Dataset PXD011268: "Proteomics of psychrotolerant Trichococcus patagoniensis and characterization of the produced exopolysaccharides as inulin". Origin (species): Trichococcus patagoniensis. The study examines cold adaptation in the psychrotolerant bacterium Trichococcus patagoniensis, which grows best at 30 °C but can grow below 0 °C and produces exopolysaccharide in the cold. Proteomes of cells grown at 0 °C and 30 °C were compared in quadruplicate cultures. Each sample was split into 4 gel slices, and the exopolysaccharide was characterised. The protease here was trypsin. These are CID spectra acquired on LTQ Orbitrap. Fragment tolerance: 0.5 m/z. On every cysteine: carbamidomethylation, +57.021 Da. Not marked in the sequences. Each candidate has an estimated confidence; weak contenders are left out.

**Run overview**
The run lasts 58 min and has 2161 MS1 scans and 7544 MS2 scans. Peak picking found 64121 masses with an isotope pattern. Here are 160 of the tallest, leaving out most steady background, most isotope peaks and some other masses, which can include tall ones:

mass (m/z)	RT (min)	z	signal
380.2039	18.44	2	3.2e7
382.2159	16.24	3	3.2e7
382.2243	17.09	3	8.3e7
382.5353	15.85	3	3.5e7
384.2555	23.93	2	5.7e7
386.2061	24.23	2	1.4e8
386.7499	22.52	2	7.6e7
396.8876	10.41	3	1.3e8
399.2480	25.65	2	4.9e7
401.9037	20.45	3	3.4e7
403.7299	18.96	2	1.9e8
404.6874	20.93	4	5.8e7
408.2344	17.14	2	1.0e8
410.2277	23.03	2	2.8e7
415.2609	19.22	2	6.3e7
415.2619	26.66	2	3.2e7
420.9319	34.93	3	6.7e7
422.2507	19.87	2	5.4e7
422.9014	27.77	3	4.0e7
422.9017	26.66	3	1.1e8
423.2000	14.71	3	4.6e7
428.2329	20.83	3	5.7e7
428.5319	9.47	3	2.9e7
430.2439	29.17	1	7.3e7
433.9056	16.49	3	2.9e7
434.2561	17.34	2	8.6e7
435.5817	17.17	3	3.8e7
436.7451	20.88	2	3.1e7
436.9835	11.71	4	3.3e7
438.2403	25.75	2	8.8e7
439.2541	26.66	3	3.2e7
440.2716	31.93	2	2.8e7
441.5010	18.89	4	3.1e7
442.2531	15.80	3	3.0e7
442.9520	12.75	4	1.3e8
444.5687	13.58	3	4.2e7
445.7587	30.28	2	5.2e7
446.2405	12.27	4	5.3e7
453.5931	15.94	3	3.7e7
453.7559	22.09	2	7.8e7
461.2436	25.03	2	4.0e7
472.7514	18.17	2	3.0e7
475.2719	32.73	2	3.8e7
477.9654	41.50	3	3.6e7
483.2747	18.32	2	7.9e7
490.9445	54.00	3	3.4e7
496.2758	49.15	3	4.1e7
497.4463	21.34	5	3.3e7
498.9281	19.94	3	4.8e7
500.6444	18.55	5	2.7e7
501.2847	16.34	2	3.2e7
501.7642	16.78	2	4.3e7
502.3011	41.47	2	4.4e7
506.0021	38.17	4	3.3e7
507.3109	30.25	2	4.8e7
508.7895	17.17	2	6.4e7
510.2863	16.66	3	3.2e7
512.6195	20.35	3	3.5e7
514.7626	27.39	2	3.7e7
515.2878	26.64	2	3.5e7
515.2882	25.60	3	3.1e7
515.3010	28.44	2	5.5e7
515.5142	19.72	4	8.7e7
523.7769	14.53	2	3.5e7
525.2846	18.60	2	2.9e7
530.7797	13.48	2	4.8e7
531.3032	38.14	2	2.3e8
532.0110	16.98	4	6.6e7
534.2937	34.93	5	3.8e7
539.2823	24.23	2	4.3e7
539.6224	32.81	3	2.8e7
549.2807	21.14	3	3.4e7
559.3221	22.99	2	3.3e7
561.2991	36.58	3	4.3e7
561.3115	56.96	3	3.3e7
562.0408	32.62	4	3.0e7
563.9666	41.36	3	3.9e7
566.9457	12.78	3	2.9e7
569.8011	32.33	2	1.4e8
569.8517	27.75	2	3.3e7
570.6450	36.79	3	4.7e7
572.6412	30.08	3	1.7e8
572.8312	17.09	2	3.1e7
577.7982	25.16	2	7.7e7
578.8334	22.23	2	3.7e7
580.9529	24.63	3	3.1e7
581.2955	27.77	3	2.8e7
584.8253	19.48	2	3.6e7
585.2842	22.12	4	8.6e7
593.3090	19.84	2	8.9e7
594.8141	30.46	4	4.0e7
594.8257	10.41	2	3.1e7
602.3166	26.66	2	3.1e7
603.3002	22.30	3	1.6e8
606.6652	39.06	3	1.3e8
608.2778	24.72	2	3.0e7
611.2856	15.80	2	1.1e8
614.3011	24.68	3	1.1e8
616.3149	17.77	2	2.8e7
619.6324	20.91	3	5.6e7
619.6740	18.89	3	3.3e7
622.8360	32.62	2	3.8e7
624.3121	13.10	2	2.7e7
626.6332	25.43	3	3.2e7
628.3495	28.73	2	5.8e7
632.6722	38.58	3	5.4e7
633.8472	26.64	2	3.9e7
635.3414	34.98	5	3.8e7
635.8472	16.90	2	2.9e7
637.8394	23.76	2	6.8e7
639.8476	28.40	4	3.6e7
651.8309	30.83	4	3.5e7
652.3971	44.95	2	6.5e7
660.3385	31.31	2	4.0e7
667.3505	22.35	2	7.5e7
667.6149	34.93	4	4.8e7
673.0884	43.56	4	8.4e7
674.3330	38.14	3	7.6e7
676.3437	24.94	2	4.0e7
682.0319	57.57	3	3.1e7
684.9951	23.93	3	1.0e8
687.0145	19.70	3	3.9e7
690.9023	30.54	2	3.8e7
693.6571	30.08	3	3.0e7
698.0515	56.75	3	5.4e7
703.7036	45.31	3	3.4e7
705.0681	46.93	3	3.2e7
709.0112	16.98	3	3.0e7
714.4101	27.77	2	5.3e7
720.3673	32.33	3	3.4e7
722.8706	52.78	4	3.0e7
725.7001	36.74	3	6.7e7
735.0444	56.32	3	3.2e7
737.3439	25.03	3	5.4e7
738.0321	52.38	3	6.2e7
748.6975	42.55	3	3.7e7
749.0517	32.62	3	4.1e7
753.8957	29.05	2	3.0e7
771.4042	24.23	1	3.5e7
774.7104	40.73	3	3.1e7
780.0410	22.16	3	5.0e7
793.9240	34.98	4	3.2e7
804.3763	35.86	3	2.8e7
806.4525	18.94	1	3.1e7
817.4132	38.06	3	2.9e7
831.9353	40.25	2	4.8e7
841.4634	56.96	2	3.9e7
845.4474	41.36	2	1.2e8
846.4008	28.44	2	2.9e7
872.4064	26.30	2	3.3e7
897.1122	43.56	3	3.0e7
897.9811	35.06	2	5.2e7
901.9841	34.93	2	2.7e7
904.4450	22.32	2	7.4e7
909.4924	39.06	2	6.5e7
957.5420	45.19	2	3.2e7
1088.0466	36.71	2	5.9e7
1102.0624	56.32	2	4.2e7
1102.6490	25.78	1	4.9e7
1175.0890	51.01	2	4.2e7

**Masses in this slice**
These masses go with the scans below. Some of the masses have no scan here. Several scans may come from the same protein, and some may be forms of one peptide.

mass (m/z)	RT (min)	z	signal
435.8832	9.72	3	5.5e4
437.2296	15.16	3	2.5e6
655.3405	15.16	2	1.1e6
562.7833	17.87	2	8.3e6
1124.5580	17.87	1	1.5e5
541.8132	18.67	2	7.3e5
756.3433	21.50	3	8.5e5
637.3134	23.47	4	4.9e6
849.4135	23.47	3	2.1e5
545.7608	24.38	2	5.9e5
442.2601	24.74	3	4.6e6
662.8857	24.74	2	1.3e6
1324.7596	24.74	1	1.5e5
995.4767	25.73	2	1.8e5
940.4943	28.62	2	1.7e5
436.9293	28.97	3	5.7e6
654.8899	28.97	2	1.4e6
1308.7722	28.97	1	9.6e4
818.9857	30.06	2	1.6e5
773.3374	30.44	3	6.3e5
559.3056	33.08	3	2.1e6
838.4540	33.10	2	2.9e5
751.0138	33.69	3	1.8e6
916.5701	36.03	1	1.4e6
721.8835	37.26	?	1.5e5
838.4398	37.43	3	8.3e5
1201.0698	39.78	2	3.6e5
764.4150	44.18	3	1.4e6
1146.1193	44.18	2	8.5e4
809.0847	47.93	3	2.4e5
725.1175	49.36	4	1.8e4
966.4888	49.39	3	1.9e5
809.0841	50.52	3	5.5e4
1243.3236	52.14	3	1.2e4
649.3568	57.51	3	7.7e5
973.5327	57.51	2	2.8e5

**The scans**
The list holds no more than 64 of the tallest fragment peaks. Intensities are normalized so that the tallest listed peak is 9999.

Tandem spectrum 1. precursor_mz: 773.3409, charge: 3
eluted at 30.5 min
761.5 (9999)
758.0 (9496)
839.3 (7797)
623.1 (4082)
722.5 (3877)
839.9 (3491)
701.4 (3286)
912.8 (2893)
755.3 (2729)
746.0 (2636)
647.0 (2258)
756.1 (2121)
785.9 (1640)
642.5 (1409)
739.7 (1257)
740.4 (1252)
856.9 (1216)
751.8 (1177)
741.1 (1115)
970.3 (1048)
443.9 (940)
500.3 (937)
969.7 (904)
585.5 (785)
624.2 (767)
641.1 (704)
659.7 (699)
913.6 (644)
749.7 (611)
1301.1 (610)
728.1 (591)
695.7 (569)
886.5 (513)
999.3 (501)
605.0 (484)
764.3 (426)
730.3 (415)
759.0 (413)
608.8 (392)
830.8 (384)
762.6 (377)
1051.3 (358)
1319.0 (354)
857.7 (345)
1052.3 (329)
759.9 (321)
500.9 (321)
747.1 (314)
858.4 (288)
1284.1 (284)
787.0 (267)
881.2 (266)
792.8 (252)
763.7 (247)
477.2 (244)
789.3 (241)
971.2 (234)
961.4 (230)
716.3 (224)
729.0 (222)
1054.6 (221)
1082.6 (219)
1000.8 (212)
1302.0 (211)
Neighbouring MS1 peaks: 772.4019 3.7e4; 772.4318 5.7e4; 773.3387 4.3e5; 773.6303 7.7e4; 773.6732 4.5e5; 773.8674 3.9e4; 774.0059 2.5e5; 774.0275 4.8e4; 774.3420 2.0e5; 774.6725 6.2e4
Suggested sequence: ESYNM[Oxidation]YACNGILFNHESPR (near certain)
From: GDP-mannose 4,6-dehydratase (gmd, A0A2T5IQ36)
Peaks accounted for: [(886.5, "y7"), (443.9, "y7^2"), (500.3, "y8^2"), (585.5, "y10^2"), (642.5, "y11^2"), (722.5, "y12^2"), (758.0, "y13^2"), (839.3, "y14^2"), (912.8, "y15^2"), (970.3, "y16^2"), (647.0, "y16^3"), (701.4, "y17^3"), (477.2, "b4-NH3"), (858.4, "b7-NH3")]

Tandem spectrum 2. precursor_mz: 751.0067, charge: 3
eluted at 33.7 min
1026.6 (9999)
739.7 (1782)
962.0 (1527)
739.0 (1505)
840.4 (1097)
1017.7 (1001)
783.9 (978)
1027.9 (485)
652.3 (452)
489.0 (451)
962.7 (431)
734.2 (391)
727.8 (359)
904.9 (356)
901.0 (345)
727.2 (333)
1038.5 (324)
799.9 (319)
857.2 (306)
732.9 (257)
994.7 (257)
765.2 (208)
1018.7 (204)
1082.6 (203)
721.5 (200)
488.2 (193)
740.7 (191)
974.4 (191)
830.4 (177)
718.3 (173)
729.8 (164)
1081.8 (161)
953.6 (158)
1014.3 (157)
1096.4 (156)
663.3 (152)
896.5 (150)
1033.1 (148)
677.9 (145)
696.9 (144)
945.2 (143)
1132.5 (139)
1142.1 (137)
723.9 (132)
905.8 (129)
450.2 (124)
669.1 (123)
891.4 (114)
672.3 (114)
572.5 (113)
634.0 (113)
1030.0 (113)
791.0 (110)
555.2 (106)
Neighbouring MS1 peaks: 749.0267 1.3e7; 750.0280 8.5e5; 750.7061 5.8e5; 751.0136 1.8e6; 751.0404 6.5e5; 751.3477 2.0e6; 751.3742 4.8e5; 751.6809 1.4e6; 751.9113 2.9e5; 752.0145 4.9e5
Suggested sequence: AQENEIIQAMEDNDDM[Oxidation]KLK (toss-up); else AQENEIIQAM[Oxidation]EDNDDMKLK (long shot)
From: Homoserine dehydrogenase (C8U37_10196, A0A2T5IR10)
Peaks accounted for under the best match: [(765.2, "y6"), (783.9, "y13^2"), (840.4, "y14^2"), (904.9, "y15^2"), (962.0, "y16^2"), (1026.6, "y17^2"), (1017.7, "y17-H2O^2")]

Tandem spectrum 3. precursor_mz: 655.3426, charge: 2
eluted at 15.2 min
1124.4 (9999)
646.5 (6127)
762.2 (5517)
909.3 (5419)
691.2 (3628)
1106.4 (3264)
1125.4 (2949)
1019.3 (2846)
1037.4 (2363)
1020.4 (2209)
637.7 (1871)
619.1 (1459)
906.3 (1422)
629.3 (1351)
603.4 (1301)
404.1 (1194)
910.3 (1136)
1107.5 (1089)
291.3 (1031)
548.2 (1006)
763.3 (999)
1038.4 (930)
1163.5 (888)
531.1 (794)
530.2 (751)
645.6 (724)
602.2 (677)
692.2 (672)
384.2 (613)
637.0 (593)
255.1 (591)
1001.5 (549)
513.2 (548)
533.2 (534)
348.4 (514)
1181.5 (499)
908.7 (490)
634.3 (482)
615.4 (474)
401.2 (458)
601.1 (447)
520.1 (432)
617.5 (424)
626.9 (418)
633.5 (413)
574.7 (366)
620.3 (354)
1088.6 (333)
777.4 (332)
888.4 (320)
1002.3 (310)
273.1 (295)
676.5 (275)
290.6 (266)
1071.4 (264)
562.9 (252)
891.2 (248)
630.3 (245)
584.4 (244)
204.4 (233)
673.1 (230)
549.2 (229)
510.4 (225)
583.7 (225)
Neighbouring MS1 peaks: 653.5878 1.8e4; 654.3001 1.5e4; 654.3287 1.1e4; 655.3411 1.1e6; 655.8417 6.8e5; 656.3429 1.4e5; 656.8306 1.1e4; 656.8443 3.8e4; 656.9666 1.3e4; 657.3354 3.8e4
Suggested sequence: GKSQFAGTEISGK (near certain)
From: D-3-phosphoglycerate dehydrogenase (C8U37_105167, A0A2T5IN82)
Peaks accounted for: [(404.1, "y4"), (533.2, "y5"), (634.3, "y6"), (691.2, "y7"), (762.2, "y8"), (909.3, "y9"), (1037.4, "y10"), (1124.4, "y11"), (401.2, "b4"), (548.2, "b5"), (619.1, "b6"), (906.3, "b9"), (1019.3, "b10"), (1106.4, "b11"), (1163.5, "b12"), (673.1, "y7-H2O"), (255.1, "b3-H2O"), (384.2, "b4-NH3"), (530.2, "b5-H2O"), (531.1, "b5-NH3"), (601.1, "b6-H2O"), (602.2, "b6-NH3"), (888.4, "b9-H2O"), (1001.5, "b10-H2O"), (520.1, "a5"), (646.5, "precursor-H2O^2"), (549.2, "b5 isotope"), (620.3, "b6 isotope"), (692.2, "y7 isotope"), (763.3, "y8 isotope"), (910.3, "y9 isotope"), (1038.4, "y10 isotope"), (1107.5, "b11 isotope"), (1125.4, "y11 isotope")]

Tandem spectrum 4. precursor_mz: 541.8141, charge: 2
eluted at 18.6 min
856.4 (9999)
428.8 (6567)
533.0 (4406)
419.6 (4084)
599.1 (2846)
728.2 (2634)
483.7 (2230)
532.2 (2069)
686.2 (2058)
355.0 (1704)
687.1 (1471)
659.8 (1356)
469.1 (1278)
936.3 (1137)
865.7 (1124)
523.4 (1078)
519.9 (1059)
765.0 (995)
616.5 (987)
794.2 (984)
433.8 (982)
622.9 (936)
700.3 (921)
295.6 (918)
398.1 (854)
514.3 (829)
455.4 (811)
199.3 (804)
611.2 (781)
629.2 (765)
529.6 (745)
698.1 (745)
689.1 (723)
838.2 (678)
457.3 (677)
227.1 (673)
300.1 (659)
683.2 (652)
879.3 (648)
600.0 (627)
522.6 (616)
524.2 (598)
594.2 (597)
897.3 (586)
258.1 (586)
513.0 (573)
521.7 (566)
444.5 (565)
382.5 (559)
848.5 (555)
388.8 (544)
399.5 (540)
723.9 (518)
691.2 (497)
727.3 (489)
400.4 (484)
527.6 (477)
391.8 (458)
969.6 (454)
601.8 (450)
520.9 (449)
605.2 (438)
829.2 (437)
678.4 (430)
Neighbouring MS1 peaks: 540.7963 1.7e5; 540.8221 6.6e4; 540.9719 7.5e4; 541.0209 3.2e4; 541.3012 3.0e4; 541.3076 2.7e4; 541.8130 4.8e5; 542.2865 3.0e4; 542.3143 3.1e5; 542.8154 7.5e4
Suggested sequence: IIQEPLANGK (near certain)
From: Homoserine dehydrogenase (C8U37_10196, A0A2T5IR10)
Peaks accounted for: [(388.8, "y4"), (599.1, "y6"), (728.2, "y7"), (856.4, "y8"), (428.8, "y8^2"), (227.1, "b2"), (355.0, "b3"), (765.0, "b7"), (879.3, "b8"), (936.3, "b9"), (838.2, "y8-H2O"), (419.6, "y8-H2O^2"), (533.0, "precursor-H2O^2"), (600.0, "y6 isotope")]

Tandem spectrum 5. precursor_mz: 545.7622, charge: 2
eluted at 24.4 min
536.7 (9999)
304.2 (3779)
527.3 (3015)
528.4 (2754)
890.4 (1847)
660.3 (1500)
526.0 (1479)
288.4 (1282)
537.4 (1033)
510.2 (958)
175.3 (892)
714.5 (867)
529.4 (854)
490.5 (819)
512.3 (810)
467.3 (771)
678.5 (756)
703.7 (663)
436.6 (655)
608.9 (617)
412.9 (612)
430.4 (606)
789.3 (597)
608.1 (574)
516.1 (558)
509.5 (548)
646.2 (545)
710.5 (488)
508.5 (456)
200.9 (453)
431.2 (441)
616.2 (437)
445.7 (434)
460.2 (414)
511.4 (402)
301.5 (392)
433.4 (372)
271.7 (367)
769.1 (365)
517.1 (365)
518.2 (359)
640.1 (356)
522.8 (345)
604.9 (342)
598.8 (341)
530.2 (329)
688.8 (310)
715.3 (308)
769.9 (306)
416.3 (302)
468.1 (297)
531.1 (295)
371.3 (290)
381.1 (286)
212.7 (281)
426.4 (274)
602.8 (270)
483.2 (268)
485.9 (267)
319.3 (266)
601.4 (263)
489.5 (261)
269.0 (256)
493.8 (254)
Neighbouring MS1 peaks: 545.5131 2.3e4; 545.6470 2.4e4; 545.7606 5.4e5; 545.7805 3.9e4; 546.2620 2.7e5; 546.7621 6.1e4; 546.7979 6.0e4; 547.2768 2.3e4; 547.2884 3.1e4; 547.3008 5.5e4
Suggested sequence: AETELGWER (near certain)
From: GDP-mannose 4,6-dehydratase (gmd, A0A2T5IQ36)
Peaks accounted for: [(304.2, "y2"), (660.3, "y5"), (789.3, "y6"), (890.4, "y7"), (510.2, "y8^2"), (431.2, "b4"), (601.4, "b6"), (536.7, "precursor-H2O^2")]

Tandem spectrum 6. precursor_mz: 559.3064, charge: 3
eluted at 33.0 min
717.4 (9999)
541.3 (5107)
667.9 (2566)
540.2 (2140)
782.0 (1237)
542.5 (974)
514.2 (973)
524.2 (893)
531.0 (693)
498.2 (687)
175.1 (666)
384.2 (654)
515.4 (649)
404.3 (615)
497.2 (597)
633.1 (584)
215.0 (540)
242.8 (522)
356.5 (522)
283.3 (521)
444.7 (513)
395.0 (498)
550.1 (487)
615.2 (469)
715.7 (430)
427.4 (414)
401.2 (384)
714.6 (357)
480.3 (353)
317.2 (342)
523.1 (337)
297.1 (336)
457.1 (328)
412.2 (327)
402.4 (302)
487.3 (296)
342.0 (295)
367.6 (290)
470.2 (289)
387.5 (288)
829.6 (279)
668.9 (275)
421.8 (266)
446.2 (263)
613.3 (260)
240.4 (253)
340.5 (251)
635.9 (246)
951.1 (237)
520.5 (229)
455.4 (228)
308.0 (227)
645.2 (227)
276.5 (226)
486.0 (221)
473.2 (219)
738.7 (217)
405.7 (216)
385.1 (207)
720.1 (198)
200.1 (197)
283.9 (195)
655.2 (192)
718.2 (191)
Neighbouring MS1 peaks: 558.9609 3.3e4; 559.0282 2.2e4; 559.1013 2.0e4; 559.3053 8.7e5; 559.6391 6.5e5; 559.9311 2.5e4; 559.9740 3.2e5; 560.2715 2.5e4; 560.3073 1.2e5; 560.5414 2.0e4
Suggested sequence: LEVTDRAGQFLEVAK (near certain)
From: Homoserine dehydrogenase (C8U37_10196, A0A2T5IR10)
Peaks accounted for: [(317.2, "y3"), (667.9, "y12^2"), (717.4, "y13^2"), (782.0, "y14^2"), (421.8, "b8^2"), (541.3, "y5-H2O"), (540.2, "b5-H2O"), (542.5, "y5-H2O isotope")]

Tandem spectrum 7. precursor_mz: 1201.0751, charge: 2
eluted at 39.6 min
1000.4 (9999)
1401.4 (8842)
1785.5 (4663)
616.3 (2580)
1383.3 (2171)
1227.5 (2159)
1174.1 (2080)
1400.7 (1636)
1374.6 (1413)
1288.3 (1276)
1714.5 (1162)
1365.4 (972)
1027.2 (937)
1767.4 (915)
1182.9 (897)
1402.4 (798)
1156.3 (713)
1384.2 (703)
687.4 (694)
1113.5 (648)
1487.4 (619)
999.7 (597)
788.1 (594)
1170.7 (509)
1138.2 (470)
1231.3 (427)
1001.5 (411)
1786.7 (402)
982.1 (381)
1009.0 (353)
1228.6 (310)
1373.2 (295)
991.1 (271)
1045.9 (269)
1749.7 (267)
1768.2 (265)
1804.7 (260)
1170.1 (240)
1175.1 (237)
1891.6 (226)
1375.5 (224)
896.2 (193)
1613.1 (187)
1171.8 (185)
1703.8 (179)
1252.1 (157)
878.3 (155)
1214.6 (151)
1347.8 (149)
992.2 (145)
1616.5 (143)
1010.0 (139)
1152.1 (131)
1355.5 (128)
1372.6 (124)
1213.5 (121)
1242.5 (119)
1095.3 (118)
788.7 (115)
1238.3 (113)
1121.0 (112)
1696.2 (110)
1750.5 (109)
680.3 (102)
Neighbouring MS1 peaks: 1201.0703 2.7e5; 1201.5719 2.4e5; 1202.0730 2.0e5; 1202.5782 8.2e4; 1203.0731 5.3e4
Suggested sequence: FYQASTSELFGGLPDTAPQSER (near certain)
From: GDP-mannose 4,6-dehydratase (gmd, A0A2T5IQ36)
Peaks accounted for: [(616.3, "y5"), (788.1, "y7"), (1000.4, "y9"), (1113.5, "y10"), (1227.5, "y12"), (1374.6, "y13"), (1487.4, "y14"), (1804.7, "y17"), (1891.6, "y18"), (1045.9, "y20^2"), (1027.2, "b9"), (1174.1, "b10"), (1231.3, "b11"), (1288.3, "b12"), (1401.4, "b13"), (1714.5, "b16"), (1785.5, "b17"), (1156.3, "b10-H2O"), (1383.3, "b13-H2O"), (1767.4, "b17-H2O"), (1001.5, "y9 isotope"), (1175.1, "b10 isotope"), (1228.6, "y12 isotope"), (1375.5, "y13 isotope"), (1384.2, "b13-H2O isotope"), (1402.4, "b13 isotope"), (1768.2, "b17-H2O isotope")]

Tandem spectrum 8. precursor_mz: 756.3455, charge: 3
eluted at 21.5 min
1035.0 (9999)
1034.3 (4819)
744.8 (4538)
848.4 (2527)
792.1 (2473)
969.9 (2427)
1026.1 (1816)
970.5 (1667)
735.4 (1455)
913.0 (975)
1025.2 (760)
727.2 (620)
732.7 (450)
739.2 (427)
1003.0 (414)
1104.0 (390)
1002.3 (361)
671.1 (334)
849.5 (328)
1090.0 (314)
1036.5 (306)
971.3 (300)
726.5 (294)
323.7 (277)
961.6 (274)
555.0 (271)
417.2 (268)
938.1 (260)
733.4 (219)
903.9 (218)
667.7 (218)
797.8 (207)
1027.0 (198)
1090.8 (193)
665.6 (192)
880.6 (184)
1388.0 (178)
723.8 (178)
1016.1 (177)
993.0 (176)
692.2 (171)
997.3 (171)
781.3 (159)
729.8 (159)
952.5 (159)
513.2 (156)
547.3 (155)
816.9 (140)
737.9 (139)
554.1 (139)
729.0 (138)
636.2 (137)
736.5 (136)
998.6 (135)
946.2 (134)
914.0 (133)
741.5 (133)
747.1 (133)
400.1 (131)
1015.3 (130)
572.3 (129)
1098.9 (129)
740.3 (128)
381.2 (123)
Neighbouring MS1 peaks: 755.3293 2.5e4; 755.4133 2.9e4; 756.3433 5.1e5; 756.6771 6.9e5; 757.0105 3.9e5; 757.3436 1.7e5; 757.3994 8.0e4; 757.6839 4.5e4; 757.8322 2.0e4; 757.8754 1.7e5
Suggested sequence: AQENEIIQAM[Oxidation]EDNDDM[Oxidation]KLK (near certain)
From: Homoserine dehydrogenase (C8U37_10196, A0A2T5IR10)
Peaks accounted for: [(735.4, "y12^2"), (792.1, "y13^2"), (848.4, "y14^2"), (913.0, "y15^2"), (969.9, "y16^2"), (1034.3, "y17^2"), (732.7, "y18^3"), (726.5, "y12-H2O^2"), (903.9, "y15-H2O^2")]

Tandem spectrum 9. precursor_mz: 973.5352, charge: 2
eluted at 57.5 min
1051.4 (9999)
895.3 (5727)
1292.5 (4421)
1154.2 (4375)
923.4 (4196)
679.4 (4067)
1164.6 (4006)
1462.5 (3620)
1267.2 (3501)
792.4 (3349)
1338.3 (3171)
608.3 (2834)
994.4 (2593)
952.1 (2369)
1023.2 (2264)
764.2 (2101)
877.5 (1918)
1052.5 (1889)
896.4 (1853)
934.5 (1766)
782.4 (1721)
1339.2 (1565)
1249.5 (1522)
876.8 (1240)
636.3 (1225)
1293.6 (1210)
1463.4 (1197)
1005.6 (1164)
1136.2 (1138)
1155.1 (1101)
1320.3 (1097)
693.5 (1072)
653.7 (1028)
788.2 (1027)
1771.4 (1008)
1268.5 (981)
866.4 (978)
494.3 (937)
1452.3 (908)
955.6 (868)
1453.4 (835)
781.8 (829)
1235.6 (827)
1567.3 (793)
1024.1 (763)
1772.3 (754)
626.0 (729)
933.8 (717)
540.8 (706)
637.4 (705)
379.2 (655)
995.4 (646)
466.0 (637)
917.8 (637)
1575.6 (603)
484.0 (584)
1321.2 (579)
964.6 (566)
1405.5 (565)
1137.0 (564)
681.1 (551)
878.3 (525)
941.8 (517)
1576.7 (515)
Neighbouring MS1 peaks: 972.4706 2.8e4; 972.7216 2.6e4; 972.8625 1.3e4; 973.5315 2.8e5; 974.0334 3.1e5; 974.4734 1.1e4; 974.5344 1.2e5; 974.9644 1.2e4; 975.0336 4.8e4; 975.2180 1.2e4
Suggested sequence: TLGVIGLGAIGAMLANDGFR (near certain)
From: D-3-phosphoglycerate dehydrogenase (C8U37_105167, A0A2T5IN82)
Peaks accounted for: [(379.2, "y3"), (494.3, "y4"), (608.3, "y5"), (679.4, "y6"), (792.4, "y7"), (923.4, "y8"), (994.4, "y9"), (1051.4, "y10"), (1164.6, "y11"), (1235.6, "y12"), (1292.5, "y13"), (1405.5, "y14"), (1462.5, "y15"), (1575.6, "y16"), (788.2, "y16^2"), (866.4, "y18^2"), (782.4, "b9"), (895.3, "b10"), (636.3, "b7-H2O"), (693.5, "b8-H2O"), (764.2, "b9-H2O"), (877.5, "b10-H2O"), (934.5, "b11-H2O"), (1005.6, "b12-H2O"), (1249.5, "b14-H2O"), (964.6, "precursor-H2O^2"), (878.3, "b10-H2O isotope"), (896.4, "b10 isotope"), (995.4, "y9 isotope"), (1052.5, "y10 isotope"), (1293.6, "y13 isotope"), (1463.4, "y15 isotope"), (1576.7, "y16 isotope")]

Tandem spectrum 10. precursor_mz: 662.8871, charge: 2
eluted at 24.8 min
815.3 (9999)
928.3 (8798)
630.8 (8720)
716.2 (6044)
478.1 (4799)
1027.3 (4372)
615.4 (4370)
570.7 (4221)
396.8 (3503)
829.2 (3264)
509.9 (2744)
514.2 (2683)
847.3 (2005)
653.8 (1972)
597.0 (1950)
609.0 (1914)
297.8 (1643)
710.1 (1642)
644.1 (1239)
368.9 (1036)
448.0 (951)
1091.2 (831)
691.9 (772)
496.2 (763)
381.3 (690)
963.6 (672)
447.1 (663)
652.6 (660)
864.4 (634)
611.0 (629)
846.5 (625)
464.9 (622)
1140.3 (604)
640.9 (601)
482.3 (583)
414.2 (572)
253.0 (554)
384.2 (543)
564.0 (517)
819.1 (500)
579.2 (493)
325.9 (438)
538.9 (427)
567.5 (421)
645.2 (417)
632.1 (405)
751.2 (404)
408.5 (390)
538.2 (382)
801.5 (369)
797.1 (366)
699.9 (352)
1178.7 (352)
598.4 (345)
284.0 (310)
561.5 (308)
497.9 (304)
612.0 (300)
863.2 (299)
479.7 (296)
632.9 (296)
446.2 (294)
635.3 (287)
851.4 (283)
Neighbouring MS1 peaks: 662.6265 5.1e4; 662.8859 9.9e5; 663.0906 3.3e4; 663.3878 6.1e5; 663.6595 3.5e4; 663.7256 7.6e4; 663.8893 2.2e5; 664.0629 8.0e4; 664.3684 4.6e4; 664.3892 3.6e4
Suggested sequence: AIIVIVTHPM[Oxidation]SK (near certain)
From: Homoserine dehydrogenase (C8U37_10196, A0A2T5IR10)
Peaks accounted for: [(478.1, "y4"), (615.4, "y5"), (716.2, "y6"), (815.3, "y7"), (928.3, "y8"), (1027.3, "y9"), (514.2, "y9^2"), (1140.3, "y10"), (570.7, "y10^2"), (297.8, "b3"), (396.8, "b4"), (509.9, "b5"), (609.0, "b6"), (710.1, "b7"), (847.3, "b8"), (1091.2, "b10"), (597.0, "y5-H2O"), (797.1, "y7-H2O"), (829.2, "b8-H2O"), (368.9, "a4"), (482.3, "a5"), (653.8, "precursor-H2O^2")]

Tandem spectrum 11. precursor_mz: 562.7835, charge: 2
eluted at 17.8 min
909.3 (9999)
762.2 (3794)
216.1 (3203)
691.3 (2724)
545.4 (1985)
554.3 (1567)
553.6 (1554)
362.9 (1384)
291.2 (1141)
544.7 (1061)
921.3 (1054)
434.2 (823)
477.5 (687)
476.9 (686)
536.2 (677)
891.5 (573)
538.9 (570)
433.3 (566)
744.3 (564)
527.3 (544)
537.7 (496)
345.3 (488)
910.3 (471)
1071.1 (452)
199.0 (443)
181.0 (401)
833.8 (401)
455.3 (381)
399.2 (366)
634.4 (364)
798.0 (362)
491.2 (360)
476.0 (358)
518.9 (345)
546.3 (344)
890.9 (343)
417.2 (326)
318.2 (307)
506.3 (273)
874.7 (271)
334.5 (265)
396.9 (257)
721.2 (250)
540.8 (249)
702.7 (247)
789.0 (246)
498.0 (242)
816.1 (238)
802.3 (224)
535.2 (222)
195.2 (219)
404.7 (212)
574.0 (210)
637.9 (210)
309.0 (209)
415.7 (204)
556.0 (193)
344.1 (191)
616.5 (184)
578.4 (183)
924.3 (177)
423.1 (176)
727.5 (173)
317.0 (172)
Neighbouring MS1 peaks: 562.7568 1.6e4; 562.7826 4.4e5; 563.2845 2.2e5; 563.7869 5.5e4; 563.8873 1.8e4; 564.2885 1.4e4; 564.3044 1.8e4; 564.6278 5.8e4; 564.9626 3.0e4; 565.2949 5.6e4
Relative to scan 3, the neutral mass is about 185.12 Da lighter. The peaks in common include that scan's y6, y7, y8 and y9. Shifted by that mass: that scan's b4 to 216.1 (b2 here), b5 to 362.9 (b3 here), b6 to 434.2 (b4 here), b9 to 721.2 (b7 here), b11 to 921.3 (b9 here).
Suggested sequence: SQFAGTEISGK (near certain)
From: D-3-phosphoglycerate dehydrogenase (C8U37_105167, A0A2T5IN82)
Peaks accounted for: [(291.2, "y3"), (634.4, "y6"), (691.3, "y7"), (762.2, "y8"), (909.3, "y9"), (216.1, "b2"), (362.9, "b3"), (434.2, "b4"), (491.2, "b5"), (721.2, "b7"), (921.3, "b9"), (744.3, "y8-H2O"), (891.5, "y9-H2O"), (199.0, "b2-NH3"), (417.2, "b4-NH3"), (574.0, "b6-H2O"), (553.6, "precursor-H2O^2"), (910.3, "y9 isotope")]

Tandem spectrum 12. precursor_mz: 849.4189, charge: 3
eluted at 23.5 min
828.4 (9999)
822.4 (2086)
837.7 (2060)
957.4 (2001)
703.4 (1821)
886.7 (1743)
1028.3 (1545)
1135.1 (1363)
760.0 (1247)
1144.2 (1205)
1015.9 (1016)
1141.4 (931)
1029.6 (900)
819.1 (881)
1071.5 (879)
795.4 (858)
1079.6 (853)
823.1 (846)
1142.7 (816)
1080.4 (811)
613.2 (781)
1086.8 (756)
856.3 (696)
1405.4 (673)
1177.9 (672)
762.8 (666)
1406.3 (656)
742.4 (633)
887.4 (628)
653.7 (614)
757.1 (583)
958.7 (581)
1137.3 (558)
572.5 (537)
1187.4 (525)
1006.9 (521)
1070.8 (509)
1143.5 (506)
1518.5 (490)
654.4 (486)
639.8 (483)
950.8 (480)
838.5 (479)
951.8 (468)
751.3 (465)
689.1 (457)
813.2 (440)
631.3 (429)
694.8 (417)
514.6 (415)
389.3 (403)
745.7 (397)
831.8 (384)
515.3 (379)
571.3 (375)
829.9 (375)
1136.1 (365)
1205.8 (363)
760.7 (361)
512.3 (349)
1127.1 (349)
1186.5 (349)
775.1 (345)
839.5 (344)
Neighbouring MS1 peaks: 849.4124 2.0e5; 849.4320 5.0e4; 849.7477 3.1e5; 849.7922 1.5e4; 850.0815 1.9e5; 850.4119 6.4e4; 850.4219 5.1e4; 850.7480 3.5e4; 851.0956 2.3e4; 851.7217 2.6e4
Suggested sequence: M[Oxidation]LQQEEPRDYVLATNETHTVR (near certain)
From: GDP-mannose 4,6-dehydratase (gmd, A0A2T5IQ36)
Peaks accounted for: [(512.3, "y4"), (613.2, "y5"), (742.4, "y6"), (856.3, "y7"), (957.4, "y8"), (1141.4, "y10"), (571.3, "y10^2"), (837.7, "y14^2"), (886.7, "y15^2"), (950.8, "y16^2"), (1015.9, "y17^2"), (1079.6, "y18^2"), (775.1, "b6"), (653.7, "b10^2"), (1405.4, "b11"), (703.4, "b11^2"), (795.4, "b13^2"), (1186.5, "b20^2"), (760.0, "y13^2 or b12^2"), (1028.3, "b8 or y9"), (1406.3, "b11 isotope")]

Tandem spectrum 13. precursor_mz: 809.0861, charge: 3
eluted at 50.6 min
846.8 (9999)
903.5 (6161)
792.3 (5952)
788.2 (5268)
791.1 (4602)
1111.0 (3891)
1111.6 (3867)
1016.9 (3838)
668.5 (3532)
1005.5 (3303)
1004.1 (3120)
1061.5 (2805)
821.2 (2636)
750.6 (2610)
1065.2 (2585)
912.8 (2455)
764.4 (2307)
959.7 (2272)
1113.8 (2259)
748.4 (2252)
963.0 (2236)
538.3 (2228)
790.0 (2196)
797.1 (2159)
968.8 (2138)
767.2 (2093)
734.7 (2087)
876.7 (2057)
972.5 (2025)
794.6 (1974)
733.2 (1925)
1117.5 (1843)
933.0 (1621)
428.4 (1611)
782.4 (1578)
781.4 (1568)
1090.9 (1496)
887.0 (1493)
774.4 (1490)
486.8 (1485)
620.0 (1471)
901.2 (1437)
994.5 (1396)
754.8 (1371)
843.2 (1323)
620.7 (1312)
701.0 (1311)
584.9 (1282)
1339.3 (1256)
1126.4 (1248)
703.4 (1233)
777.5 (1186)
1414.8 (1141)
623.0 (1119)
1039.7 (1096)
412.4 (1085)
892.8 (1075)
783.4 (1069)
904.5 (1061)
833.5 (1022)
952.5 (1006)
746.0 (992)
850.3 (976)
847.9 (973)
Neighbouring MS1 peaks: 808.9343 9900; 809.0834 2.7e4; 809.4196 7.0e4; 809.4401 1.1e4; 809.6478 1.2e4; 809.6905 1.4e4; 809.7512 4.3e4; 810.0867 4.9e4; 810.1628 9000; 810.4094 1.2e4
Suggested sequence: GM[Oxidation]VDAAFLAQMKENAVLLNFAR (near certain)
From: D-3-phosphoglycerate dehydrogenase (C8U37_105167, A0A2T5IN82)
Peaks accounted for: [(703.4, "y12^2"), (933.0, "y16^2"), (968.8, "y17^2"), (1004.1, "y18^2"), (1061.5, "y19^2"), (1111.0, "y20^2"), (846.8, "b16^2"), (1016.9, "b19^2"), (1090.9, "b20^2"), (1126.4, "b21^2"), (903.5, "y8 or b17^2")]

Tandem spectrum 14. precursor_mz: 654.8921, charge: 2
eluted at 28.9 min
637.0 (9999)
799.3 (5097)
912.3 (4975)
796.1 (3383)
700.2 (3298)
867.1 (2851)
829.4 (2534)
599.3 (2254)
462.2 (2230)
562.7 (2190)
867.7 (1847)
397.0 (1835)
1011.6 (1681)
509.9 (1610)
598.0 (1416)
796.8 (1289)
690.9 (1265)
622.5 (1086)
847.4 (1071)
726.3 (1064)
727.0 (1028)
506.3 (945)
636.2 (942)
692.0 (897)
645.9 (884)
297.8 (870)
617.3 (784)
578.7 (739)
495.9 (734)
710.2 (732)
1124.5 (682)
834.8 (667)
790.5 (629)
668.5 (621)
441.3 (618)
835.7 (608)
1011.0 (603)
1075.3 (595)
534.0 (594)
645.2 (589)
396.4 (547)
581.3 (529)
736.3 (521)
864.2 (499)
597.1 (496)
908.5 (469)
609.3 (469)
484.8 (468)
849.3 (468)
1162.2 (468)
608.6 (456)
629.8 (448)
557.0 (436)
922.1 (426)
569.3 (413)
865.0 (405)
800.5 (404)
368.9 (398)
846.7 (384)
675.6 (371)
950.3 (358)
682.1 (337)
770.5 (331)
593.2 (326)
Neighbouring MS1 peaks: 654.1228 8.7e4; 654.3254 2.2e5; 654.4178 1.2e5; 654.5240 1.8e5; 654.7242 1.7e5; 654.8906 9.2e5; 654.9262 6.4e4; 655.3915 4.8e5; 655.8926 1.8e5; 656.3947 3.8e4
Compared with scan 10, the neutral mass is about 15.99 Da lighter. Shared peaks include scan 10's b4, b6 and b8. Moved by the same mass: scan 10's y4 to 462.2, y5 to 599.3, y6 to 700.2, y7 to 799.3, y8 to 912.3.
Suggested sequence: AIIVIVTHPMSK (near certain)
From: Homoserine dehydrogenase (C8U37_10196, A0A2T5IR10)
Peaks accounted for: [(462.2, "y4"), (599.3, "y5"), (700.2, "y6"), (799.3, "y7"), (912.3, "y8"), (1011.6, "y9"), (506.3, "y9^2"), (1124.5, "y10"), (562.7, "y10^2"), (397.0, "b4"), (609.3, "b6"), (847.4, "b8"), (829.4, "b8-H2O"), (645.9, "precursor-H2O^2"), (800.5, "y7 isotope")]

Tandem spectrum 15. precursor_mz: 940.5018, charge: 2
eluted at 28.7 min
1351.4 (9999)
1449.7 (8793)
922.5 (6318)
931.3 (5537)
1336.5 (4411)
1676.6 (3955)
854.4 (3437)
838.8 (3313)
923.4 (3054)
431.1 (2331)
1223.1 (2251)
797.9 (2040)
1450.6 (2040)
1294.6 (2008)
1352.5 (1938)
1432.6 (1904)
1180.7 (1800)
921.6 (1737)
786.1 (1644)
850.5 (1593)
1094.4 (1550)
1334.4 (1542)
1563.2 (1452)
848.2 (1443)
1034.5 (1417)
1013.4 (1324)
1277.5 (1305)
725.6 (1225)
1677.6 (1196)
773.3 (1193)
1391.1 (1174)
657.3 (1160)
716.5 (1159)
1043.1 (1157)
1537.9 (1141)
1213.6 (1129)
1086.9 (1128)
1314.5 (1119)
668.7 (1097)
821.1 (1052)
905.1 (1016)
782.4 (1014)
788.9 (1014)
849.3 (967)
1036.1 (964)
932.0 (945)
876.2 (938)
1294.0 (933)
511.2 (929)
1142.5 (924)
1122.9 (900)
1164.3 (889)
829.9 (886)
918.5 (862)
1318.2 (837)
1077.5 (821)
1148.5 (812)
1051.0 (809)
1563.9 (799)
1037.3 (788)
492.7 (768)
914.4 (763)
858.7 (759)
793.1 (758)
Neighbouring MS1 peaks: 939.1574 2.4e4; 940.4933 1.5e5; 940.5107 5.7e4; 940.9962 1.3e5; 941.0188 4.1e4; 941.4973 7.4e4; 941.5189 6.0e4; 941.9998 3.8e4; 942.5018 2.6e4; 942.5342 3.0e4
Suggested sequence: ATIGSVGNEQHELINIGK (near certain)
From: Large ribosomal subunit protein uL2 (rplB, A0A2T5IPC1)
Peaks accounted for: [(431.1, "y4"), (657.3, "y6"), (1180.7, "y10"), (1294.6, "y11"), (1351.4, "y12"), (1537.9, "y14"), (797.9, "y15^2"), (854.4, "y16^2"), (905.1, "y17^2"), (1094.4, "b11"), (1336.5, "b13"), (1449.7, "b14"), (1563.9, "b15"), (782.4, "b15^2"), (1676.6, "b16"), (838.8, "b16^2"), (1034.5, "y9-NH3"), (1277.5, "y11-NH3"), (511.2, "b6-H2O"), (1077.5, "b11-NH3"), (1432.6, "b14-NH3 or y13-H2O"), (931.3, "precursor-H2O^2"), (1352.5, "y12 isotope"), (1677.6, "b16 isotope")]

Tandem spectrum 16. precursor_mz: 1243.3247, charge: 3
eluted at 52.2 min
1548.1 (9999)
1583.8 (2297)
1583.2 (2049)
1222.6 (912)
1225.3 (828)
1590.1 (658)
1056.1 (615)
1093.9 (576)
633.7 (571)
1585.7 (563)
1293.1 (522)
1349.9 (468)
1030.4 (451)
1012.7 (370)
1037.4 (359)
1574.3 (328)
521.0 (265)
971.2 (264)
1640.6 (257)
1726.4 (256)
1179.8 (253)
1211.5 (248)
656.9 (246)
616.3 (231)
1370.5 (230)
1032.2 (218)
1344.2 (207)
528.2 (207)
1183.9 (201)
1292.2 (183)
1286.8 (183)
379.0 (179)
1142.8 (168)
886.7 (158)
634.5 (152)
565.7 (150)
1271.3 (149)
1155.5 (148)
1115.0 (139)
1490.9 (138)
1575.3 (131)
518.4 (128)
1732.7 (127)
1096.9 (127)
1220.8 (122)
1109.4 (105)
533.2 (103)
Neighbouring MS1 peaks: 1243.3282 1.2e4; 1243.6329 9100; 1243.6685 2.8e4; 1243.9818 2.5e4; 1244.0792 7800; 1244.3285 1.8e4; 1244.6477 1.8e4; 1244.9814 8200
Suggested sequence: TYNAIAPEGLNLLNADQFVLNSGANPDGIILRSEK (very likely)
From: D-3-phosphoglycerate dehydrogenase (C8U37_105167, A0A2T5IN82)
Peaks accounted for: [(656.9, "y12^2"), (1548.1, "y29^2"), (1032.2, "y29^3"), (1583.2, "y30^2"), (1056.1, "y30^3"), (379.0, "b3"), (1370.5, "b13"), (1574.3, "y30-H2O^2"), (616.3, "b6-H2O")]

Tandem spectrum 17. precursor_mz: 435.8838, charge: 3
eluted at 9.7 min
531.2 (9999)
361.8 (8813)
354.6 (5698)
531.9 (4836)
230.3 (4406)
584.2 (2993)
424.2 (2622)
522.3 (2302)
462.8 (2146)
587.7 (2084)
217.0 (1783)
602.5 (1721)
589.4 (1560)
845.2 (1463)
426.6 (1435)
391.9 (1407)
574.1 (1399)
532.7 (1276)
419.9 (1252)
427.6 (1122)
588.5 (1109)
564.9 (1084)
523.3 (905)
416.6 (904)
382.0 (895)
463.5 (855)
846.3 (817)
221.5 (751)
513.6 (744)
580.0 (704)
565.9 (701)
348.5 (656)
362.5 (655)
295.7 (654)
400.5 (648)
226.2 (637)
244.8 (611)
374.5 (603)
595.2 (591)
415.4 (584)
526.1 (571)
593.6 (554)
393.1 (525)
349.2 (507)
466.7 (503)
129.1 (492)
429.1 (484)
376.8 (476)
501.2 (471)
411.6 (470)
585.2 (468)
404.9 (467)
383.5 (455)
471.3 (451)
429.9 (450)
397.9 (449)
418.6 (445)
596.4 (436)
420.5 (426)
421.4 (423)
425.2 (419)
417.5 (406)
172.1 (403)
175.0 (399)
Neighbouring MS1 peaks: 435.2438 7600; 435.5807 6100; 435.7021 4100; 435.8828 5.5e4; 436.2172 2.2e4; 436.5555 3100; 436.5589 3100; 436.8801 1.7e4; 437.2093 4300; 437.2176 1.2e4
Suggested sequence: MLHSDYGKAQR (very likely)
From: Superfamily II DNA/RNA helicase (C8U37_11046, A0A2T5IJX8)
Peaks accounted for: [(175.0, "y1"), (361.8, "y6^2"), (462.8, "y8^2"), (531.2, "y9^2"), (354.6, "y9^3"), (587.7, "y10^2"), (382.0, "b3"), (584.2, "b5"), (466.7, "b8^2"), (522.3, "y9-H2O^2"), (585.2, "b5 isotope")]

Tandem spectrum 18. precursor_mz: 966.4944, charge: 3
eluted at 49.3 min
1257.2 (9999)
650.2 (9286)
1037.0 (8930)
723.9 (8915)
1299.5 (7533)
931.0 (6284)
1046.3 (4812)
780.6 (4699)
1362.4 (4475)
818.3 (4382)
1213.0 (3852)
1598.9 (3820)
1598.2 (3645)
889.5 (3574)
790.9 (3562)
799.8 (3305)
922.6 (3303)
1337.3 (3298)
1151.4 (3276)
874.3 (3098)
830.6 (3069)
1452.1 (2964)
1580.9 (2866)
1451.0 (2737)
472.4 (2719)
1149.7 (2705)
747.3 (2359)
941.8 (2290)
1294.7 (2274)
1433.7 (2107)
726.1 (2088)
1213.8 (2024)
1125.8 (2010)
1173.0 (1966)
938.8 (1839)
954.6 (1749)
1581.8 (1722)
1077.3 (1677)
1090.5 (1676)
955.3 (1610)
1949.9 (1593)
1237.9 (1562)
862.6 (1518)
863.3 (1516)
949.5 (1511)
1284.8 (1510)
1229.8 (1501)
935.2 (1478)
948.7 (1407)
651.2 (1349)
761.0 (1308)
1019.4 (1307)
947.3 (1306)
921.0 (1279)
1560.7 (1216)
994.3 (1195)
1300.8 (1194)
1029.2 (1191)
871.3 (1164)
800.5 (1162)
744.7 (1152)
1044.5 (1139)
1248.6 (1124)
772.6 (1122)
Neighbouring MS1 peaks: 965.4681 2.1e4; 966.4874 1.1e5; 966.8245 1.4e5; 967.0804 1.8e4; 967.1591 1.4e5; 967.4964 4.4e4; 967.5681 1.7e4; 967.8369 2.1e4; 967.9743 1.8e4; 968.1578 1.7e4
Suggested sequence: YFLETGNIVNSVNFPGVDIAM[Oxidation]QSPIR (near certain)
From: D-3-phosphoglycerate dehydrogenase (C8U37_105167, A0A2T5IN82)
Peaks accounted for: [(747.3, "y6"), (818.3, "y7"), (1046.3, "y9"), (1299.5, "y12"), (650.2, "y12^2"), (723.9, "y13^2"), (1560.7, "y14"), (780.6, "y14^2"), (830.6, "y15^2"), (874.3, "y16^2"), (931.0, "y17^2"), (1037.0, "y19^2"), (1173.0, "y22^2"), (1237.9, "y23^2"), (1294.7, "y24^2"), (1151.4, "b10"), (726.1, "b13^2"), (799.8, "b14^2"), (1149.7, "b21^2"), (1257.2, "b23^2"), (1362.4, "b25^2"), (1019.4, "b9-H2O"), (1433.7, "b13-H2O"), (790.9, "b14-H2O^2")]

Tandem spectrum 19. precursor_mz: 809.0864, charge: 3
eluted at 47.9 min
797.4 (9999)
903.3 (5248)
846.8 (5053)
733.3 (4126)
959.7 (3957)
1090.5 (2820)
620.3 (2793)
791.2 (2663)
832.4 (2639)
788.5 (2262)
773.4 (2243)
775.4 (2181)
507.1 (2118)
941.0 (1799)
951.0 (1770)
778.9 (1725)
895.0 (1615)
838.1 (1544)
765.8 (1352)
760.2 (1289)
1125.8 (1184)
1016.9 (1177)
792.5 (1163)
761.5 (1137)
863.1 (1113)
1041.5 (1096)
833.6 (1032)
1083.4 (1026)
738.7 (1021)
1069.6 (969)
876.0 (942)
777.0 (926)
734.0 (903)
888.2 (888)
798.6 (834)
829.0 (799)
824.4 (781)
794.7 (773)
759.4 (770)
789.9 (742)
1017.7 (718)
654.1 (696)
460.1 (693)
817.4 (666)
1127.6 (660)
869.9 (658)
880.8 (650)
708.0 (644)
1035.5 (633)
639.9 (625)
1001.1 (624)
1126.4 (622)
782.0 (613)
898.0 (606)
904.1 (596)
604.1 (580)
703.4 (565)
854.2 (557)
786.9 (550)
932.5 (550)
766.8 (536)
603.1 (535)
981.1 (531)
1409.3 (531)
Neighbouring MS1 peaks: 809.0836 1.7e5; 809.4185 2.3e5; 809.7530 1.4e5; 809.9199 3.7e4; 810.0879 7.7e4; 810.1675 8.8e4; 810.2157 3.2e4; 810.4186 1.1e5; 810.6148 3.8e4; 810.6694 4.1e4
Same precursor as scan 13, but 3 min earlier. A modification may sit on another residue here, which would move the fragments between the two sites. Shared peaks include scan 13's b16^2, b19^2 and b20^2.
Suggested sequence: GMVDAAFLAQM[Oxidation]KENAVLLNFAR (near certain)
From: D-3-phosphoglycerate dehydrogenase (C8U37_105167, A0A2T5IN82)
Peaks accounted for: [(507.1, "y4"), (620.3, "y5"), (733.3, "y6"), (832.4, "y7"), (775.4, "y13^2"), (941.0, "y16^2"), (1069.6, "y19^2"), (797.4, "b15^2"), (846.8, "b16^2"), (959.7, "b18^2"), (1016.9, "b19^2"), (1090.5, "b20^2"), (1125.8, "b21^2"), (788.5, "b15-H2O^2"), (951.0, "b18-H2O^2"), (903.3, "b17^2 or y8"), (833.6, "y7 isotope")]

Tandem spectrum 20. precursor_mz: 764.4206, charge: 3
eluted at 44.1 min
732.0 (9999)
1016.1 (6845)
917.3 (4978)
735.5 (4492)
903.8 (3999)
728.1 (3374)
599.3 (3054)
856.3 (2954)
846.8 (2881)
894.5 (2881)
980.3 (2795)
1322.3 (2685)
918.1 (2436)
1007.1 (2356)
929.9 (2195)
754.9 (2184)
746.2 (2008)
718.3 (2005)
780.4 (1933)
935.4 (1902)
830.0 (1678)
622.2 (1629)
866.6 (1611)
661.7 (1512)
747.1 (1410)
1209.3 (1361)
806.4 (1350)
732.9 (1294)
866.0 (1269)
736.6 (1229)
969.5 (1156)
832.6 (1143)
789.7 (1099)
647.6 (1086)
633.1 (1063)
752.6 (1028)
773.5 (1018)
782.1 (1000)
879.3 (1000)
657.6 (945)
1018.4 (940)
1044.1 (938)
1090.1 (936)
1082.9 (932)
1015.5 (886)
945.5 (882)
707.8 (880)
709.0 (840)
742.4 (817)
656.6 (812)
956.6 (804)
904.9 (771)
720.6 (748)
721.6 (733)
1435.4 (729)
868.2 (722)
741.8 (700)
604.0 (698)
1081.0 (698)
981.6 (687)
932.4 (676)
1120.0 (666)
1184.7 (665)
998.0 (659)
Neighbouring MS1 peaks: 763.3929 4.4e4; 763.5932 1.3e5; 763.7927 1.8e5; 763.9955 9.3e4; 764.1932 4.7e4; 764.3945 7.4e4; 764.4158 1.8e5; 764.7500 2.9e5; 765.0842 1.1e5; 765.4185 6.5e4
Against scan 4, this peptide measures about 1208.63 Da heavier. Shared peaks include scan 4's y6, y7 and y8. Moved by the same mass: that scan's b2 to 1435.4 (b13 here).
Suggested sequence: IFATAEVSFDKIIQEPLANGK (near certain)
From: Homoserine dehydrogenase (C8U37_10196, A0A2T5IR10)
Peaks accounted for: [(599.3, "y6"), (728.1, "y7"), (856.3, "y8"), (969.5, "y9"), (780.4, "y14^2"), (830.0, "y15^2"), (894.5, "y16^2"), (929.9, "y17^2"), (980.3, "y18^2"), (1016.1, "y19^2"), (633.1, "b6"), (732.0, "b7"), (1209.3, "b11"), (1322.3, "b12"), (661.7, "b12^2"), (1435.4, "b13"), (718.3, "b13^2"), (782.1, "b14^2"), (846.8, "b15^2"), (732.9, "b7 isotope")]

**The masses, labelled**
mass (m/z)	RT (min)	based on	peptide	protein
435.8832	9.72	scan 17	MLHSDYGKAQR	Superfamily II DNA/RNA helicase (A0A2T5IJX8)
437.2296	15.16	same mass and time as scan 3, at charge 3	GKSQFAGTEISGK	D-3-phosphoglycerate dehydrogenase (A0A2T5IN82)
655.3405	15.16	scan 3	GKSQFAGTEISGK	D-3-phosphoglycerate dehydrogenase (A0A2T5IN82)
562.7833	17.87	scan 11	SQFAGTEISGK	D-3-phosphoglycerate dehydrogenase (A0A2T5IN82)
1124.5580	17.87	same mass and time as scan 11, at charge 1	SQFAGTEISGK	D-3-phosphoglycerate dehydrogenase (A0A2T5IN82)
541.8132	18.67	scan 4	IIQEPLANGK	Homoserine dehydrogenase (A0A2T5IR10)
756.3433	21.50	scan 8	AQENEIIQAM[Oxidation]EDNDDM[Oxidation]KLK	Homoserine dehydrogenase (A0A2T5IR10)
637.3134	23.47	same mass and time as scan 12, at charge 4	M[Oxidation]LQQEEPRDYVLATNETHTVR	gmd
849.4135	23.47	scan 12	M[Oxidation]LQQEEPRDYVLATNETHTVR	gmd
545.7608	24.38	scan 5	AETELGWER	gmd
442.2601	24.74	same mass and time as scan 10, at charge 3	AIIVIVTHPM[Oxidation]SK	Homoserine dehydrogenase (A0A2T5IR10)
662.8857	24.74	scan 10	AIIVIVTHPM[Oxidation]SK	Homoserine dehydrogenase (A0A2T5IR10)
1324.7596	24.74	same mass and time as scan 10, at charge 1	AIIVIVTHPM[Oxidation]SK	Homoserine dehydrogenase (A0A2T5IR10)
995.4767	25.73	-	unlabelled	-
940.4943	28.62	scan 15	ATIGSVGNEQHELINIGK	rplB
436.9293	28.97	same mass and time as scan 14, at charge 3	AIIVIVTHPMSK	Homoserine dehydrogenase (A0A2T5IR10)
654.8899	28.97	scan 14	AIIVIVTHPMSK	Homoserine dehydrogenase (A0A2T5IR10)
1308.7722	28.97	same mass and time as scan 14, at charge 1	AIIVIVTHPMSK	Homoserine dehydrogenase (A0A2T5IR10)
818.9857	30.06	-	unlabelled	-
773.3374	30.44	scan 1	ESYNM[Oxidation]YACNGILFNHESPR	gmd
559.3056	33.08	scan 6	LEVTDRAGQFLEVAK	Homoserine dehydrogenase (A0A2T5IR10)
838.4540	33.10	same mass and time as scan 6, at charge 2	LEVTDRAGQFLEVAK	Homoserine dehydrogenase (A0A2T5IR10)
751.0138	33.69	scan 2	AQENEIIQAMEDNDDM[Oxidation]KLK (site uncertain)	Homoserine dehydrogenase (A0A2T5IR10)
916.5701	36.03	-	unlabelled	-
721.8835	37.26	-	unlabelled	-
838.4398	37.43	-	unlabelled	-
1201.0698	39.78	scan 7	FYQASTSELFGGLPDTAPQSER	gmd
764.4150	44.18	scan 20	IFATAEVSFDKIIQEPLANGK	Homoserine dehydrogenase (A0A2T5IR10)
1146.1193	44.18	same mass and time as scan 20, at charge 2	IFATAEVSFDKIIQEPLANGK	Homoserine dehydrogenase (A0A2T5IR10)
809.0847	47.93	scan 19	GMVDAAFLAQM[Oxidation]KENAVLLNFAR	D-3-phosphoglycerate dehydrogenase (A0A2T5IN82)
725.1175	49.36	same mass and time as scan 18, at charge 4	YFLETGNIVNSVNFPGVDIAM[Oxidation]QSPIR	D-3-phosphoglycerate dehydrogenase (A0A2T5IN82)
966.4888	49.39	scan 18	YFLETGNIVNSVNFPGVDIAM[Oxidation]QSPIR	D-3-phosphoglycerate dehydrogenase (A0A2T5IN82)
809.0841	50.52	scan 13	GM[Oxidation]VDAAFLAQMKENAVLLNFAR	D-3-phosphoglycerate dehydrogenase (A0A2T5IN82)
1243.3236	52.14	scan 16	TYNAIAPEGLNLLNADQFVLNSGANPDGIILRSEK	D-3-phosphoglycerate dehydrogenase (A0A2T5IN82)
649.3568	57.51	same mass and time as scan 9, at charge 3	TLGVIGLGAIGAMLANDGFR	D-3-phosphoglycerate dehydrogenase (A0A2T5IN82)
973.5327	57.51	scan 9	TLGVIGLGAIGAMLANDGFR	D-3-phosphoglycerate dehydrogenase (A0A2T5IN82)

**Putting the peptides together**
- Scans 1, 5, 7 and 12: 4 peptides of GDP-mannose 4,6-dehydratase (gmd, A0A2T5IQ36). These scans cover residues 125-146, 171-189, 238-258 and 315-323 of its 355 residues.
- Scans 2, 4, 6, 8, 10, 14 and 20: 5 peptides of Homoserine dehydrogenase (C8U37_10196, A0A2T5IR10). These scans cover residues 355-421 of its 429 residues.
- Scans 3, 9, 11, 13, 16, 18 and 19: 6 peptides of D-3-phosphoglycerate dehydrogenase (C8U37_105167, A0A2T5IN82). These scans cover residues 6-40, 123-155, 207-228 and 291-316 of its 389 residues.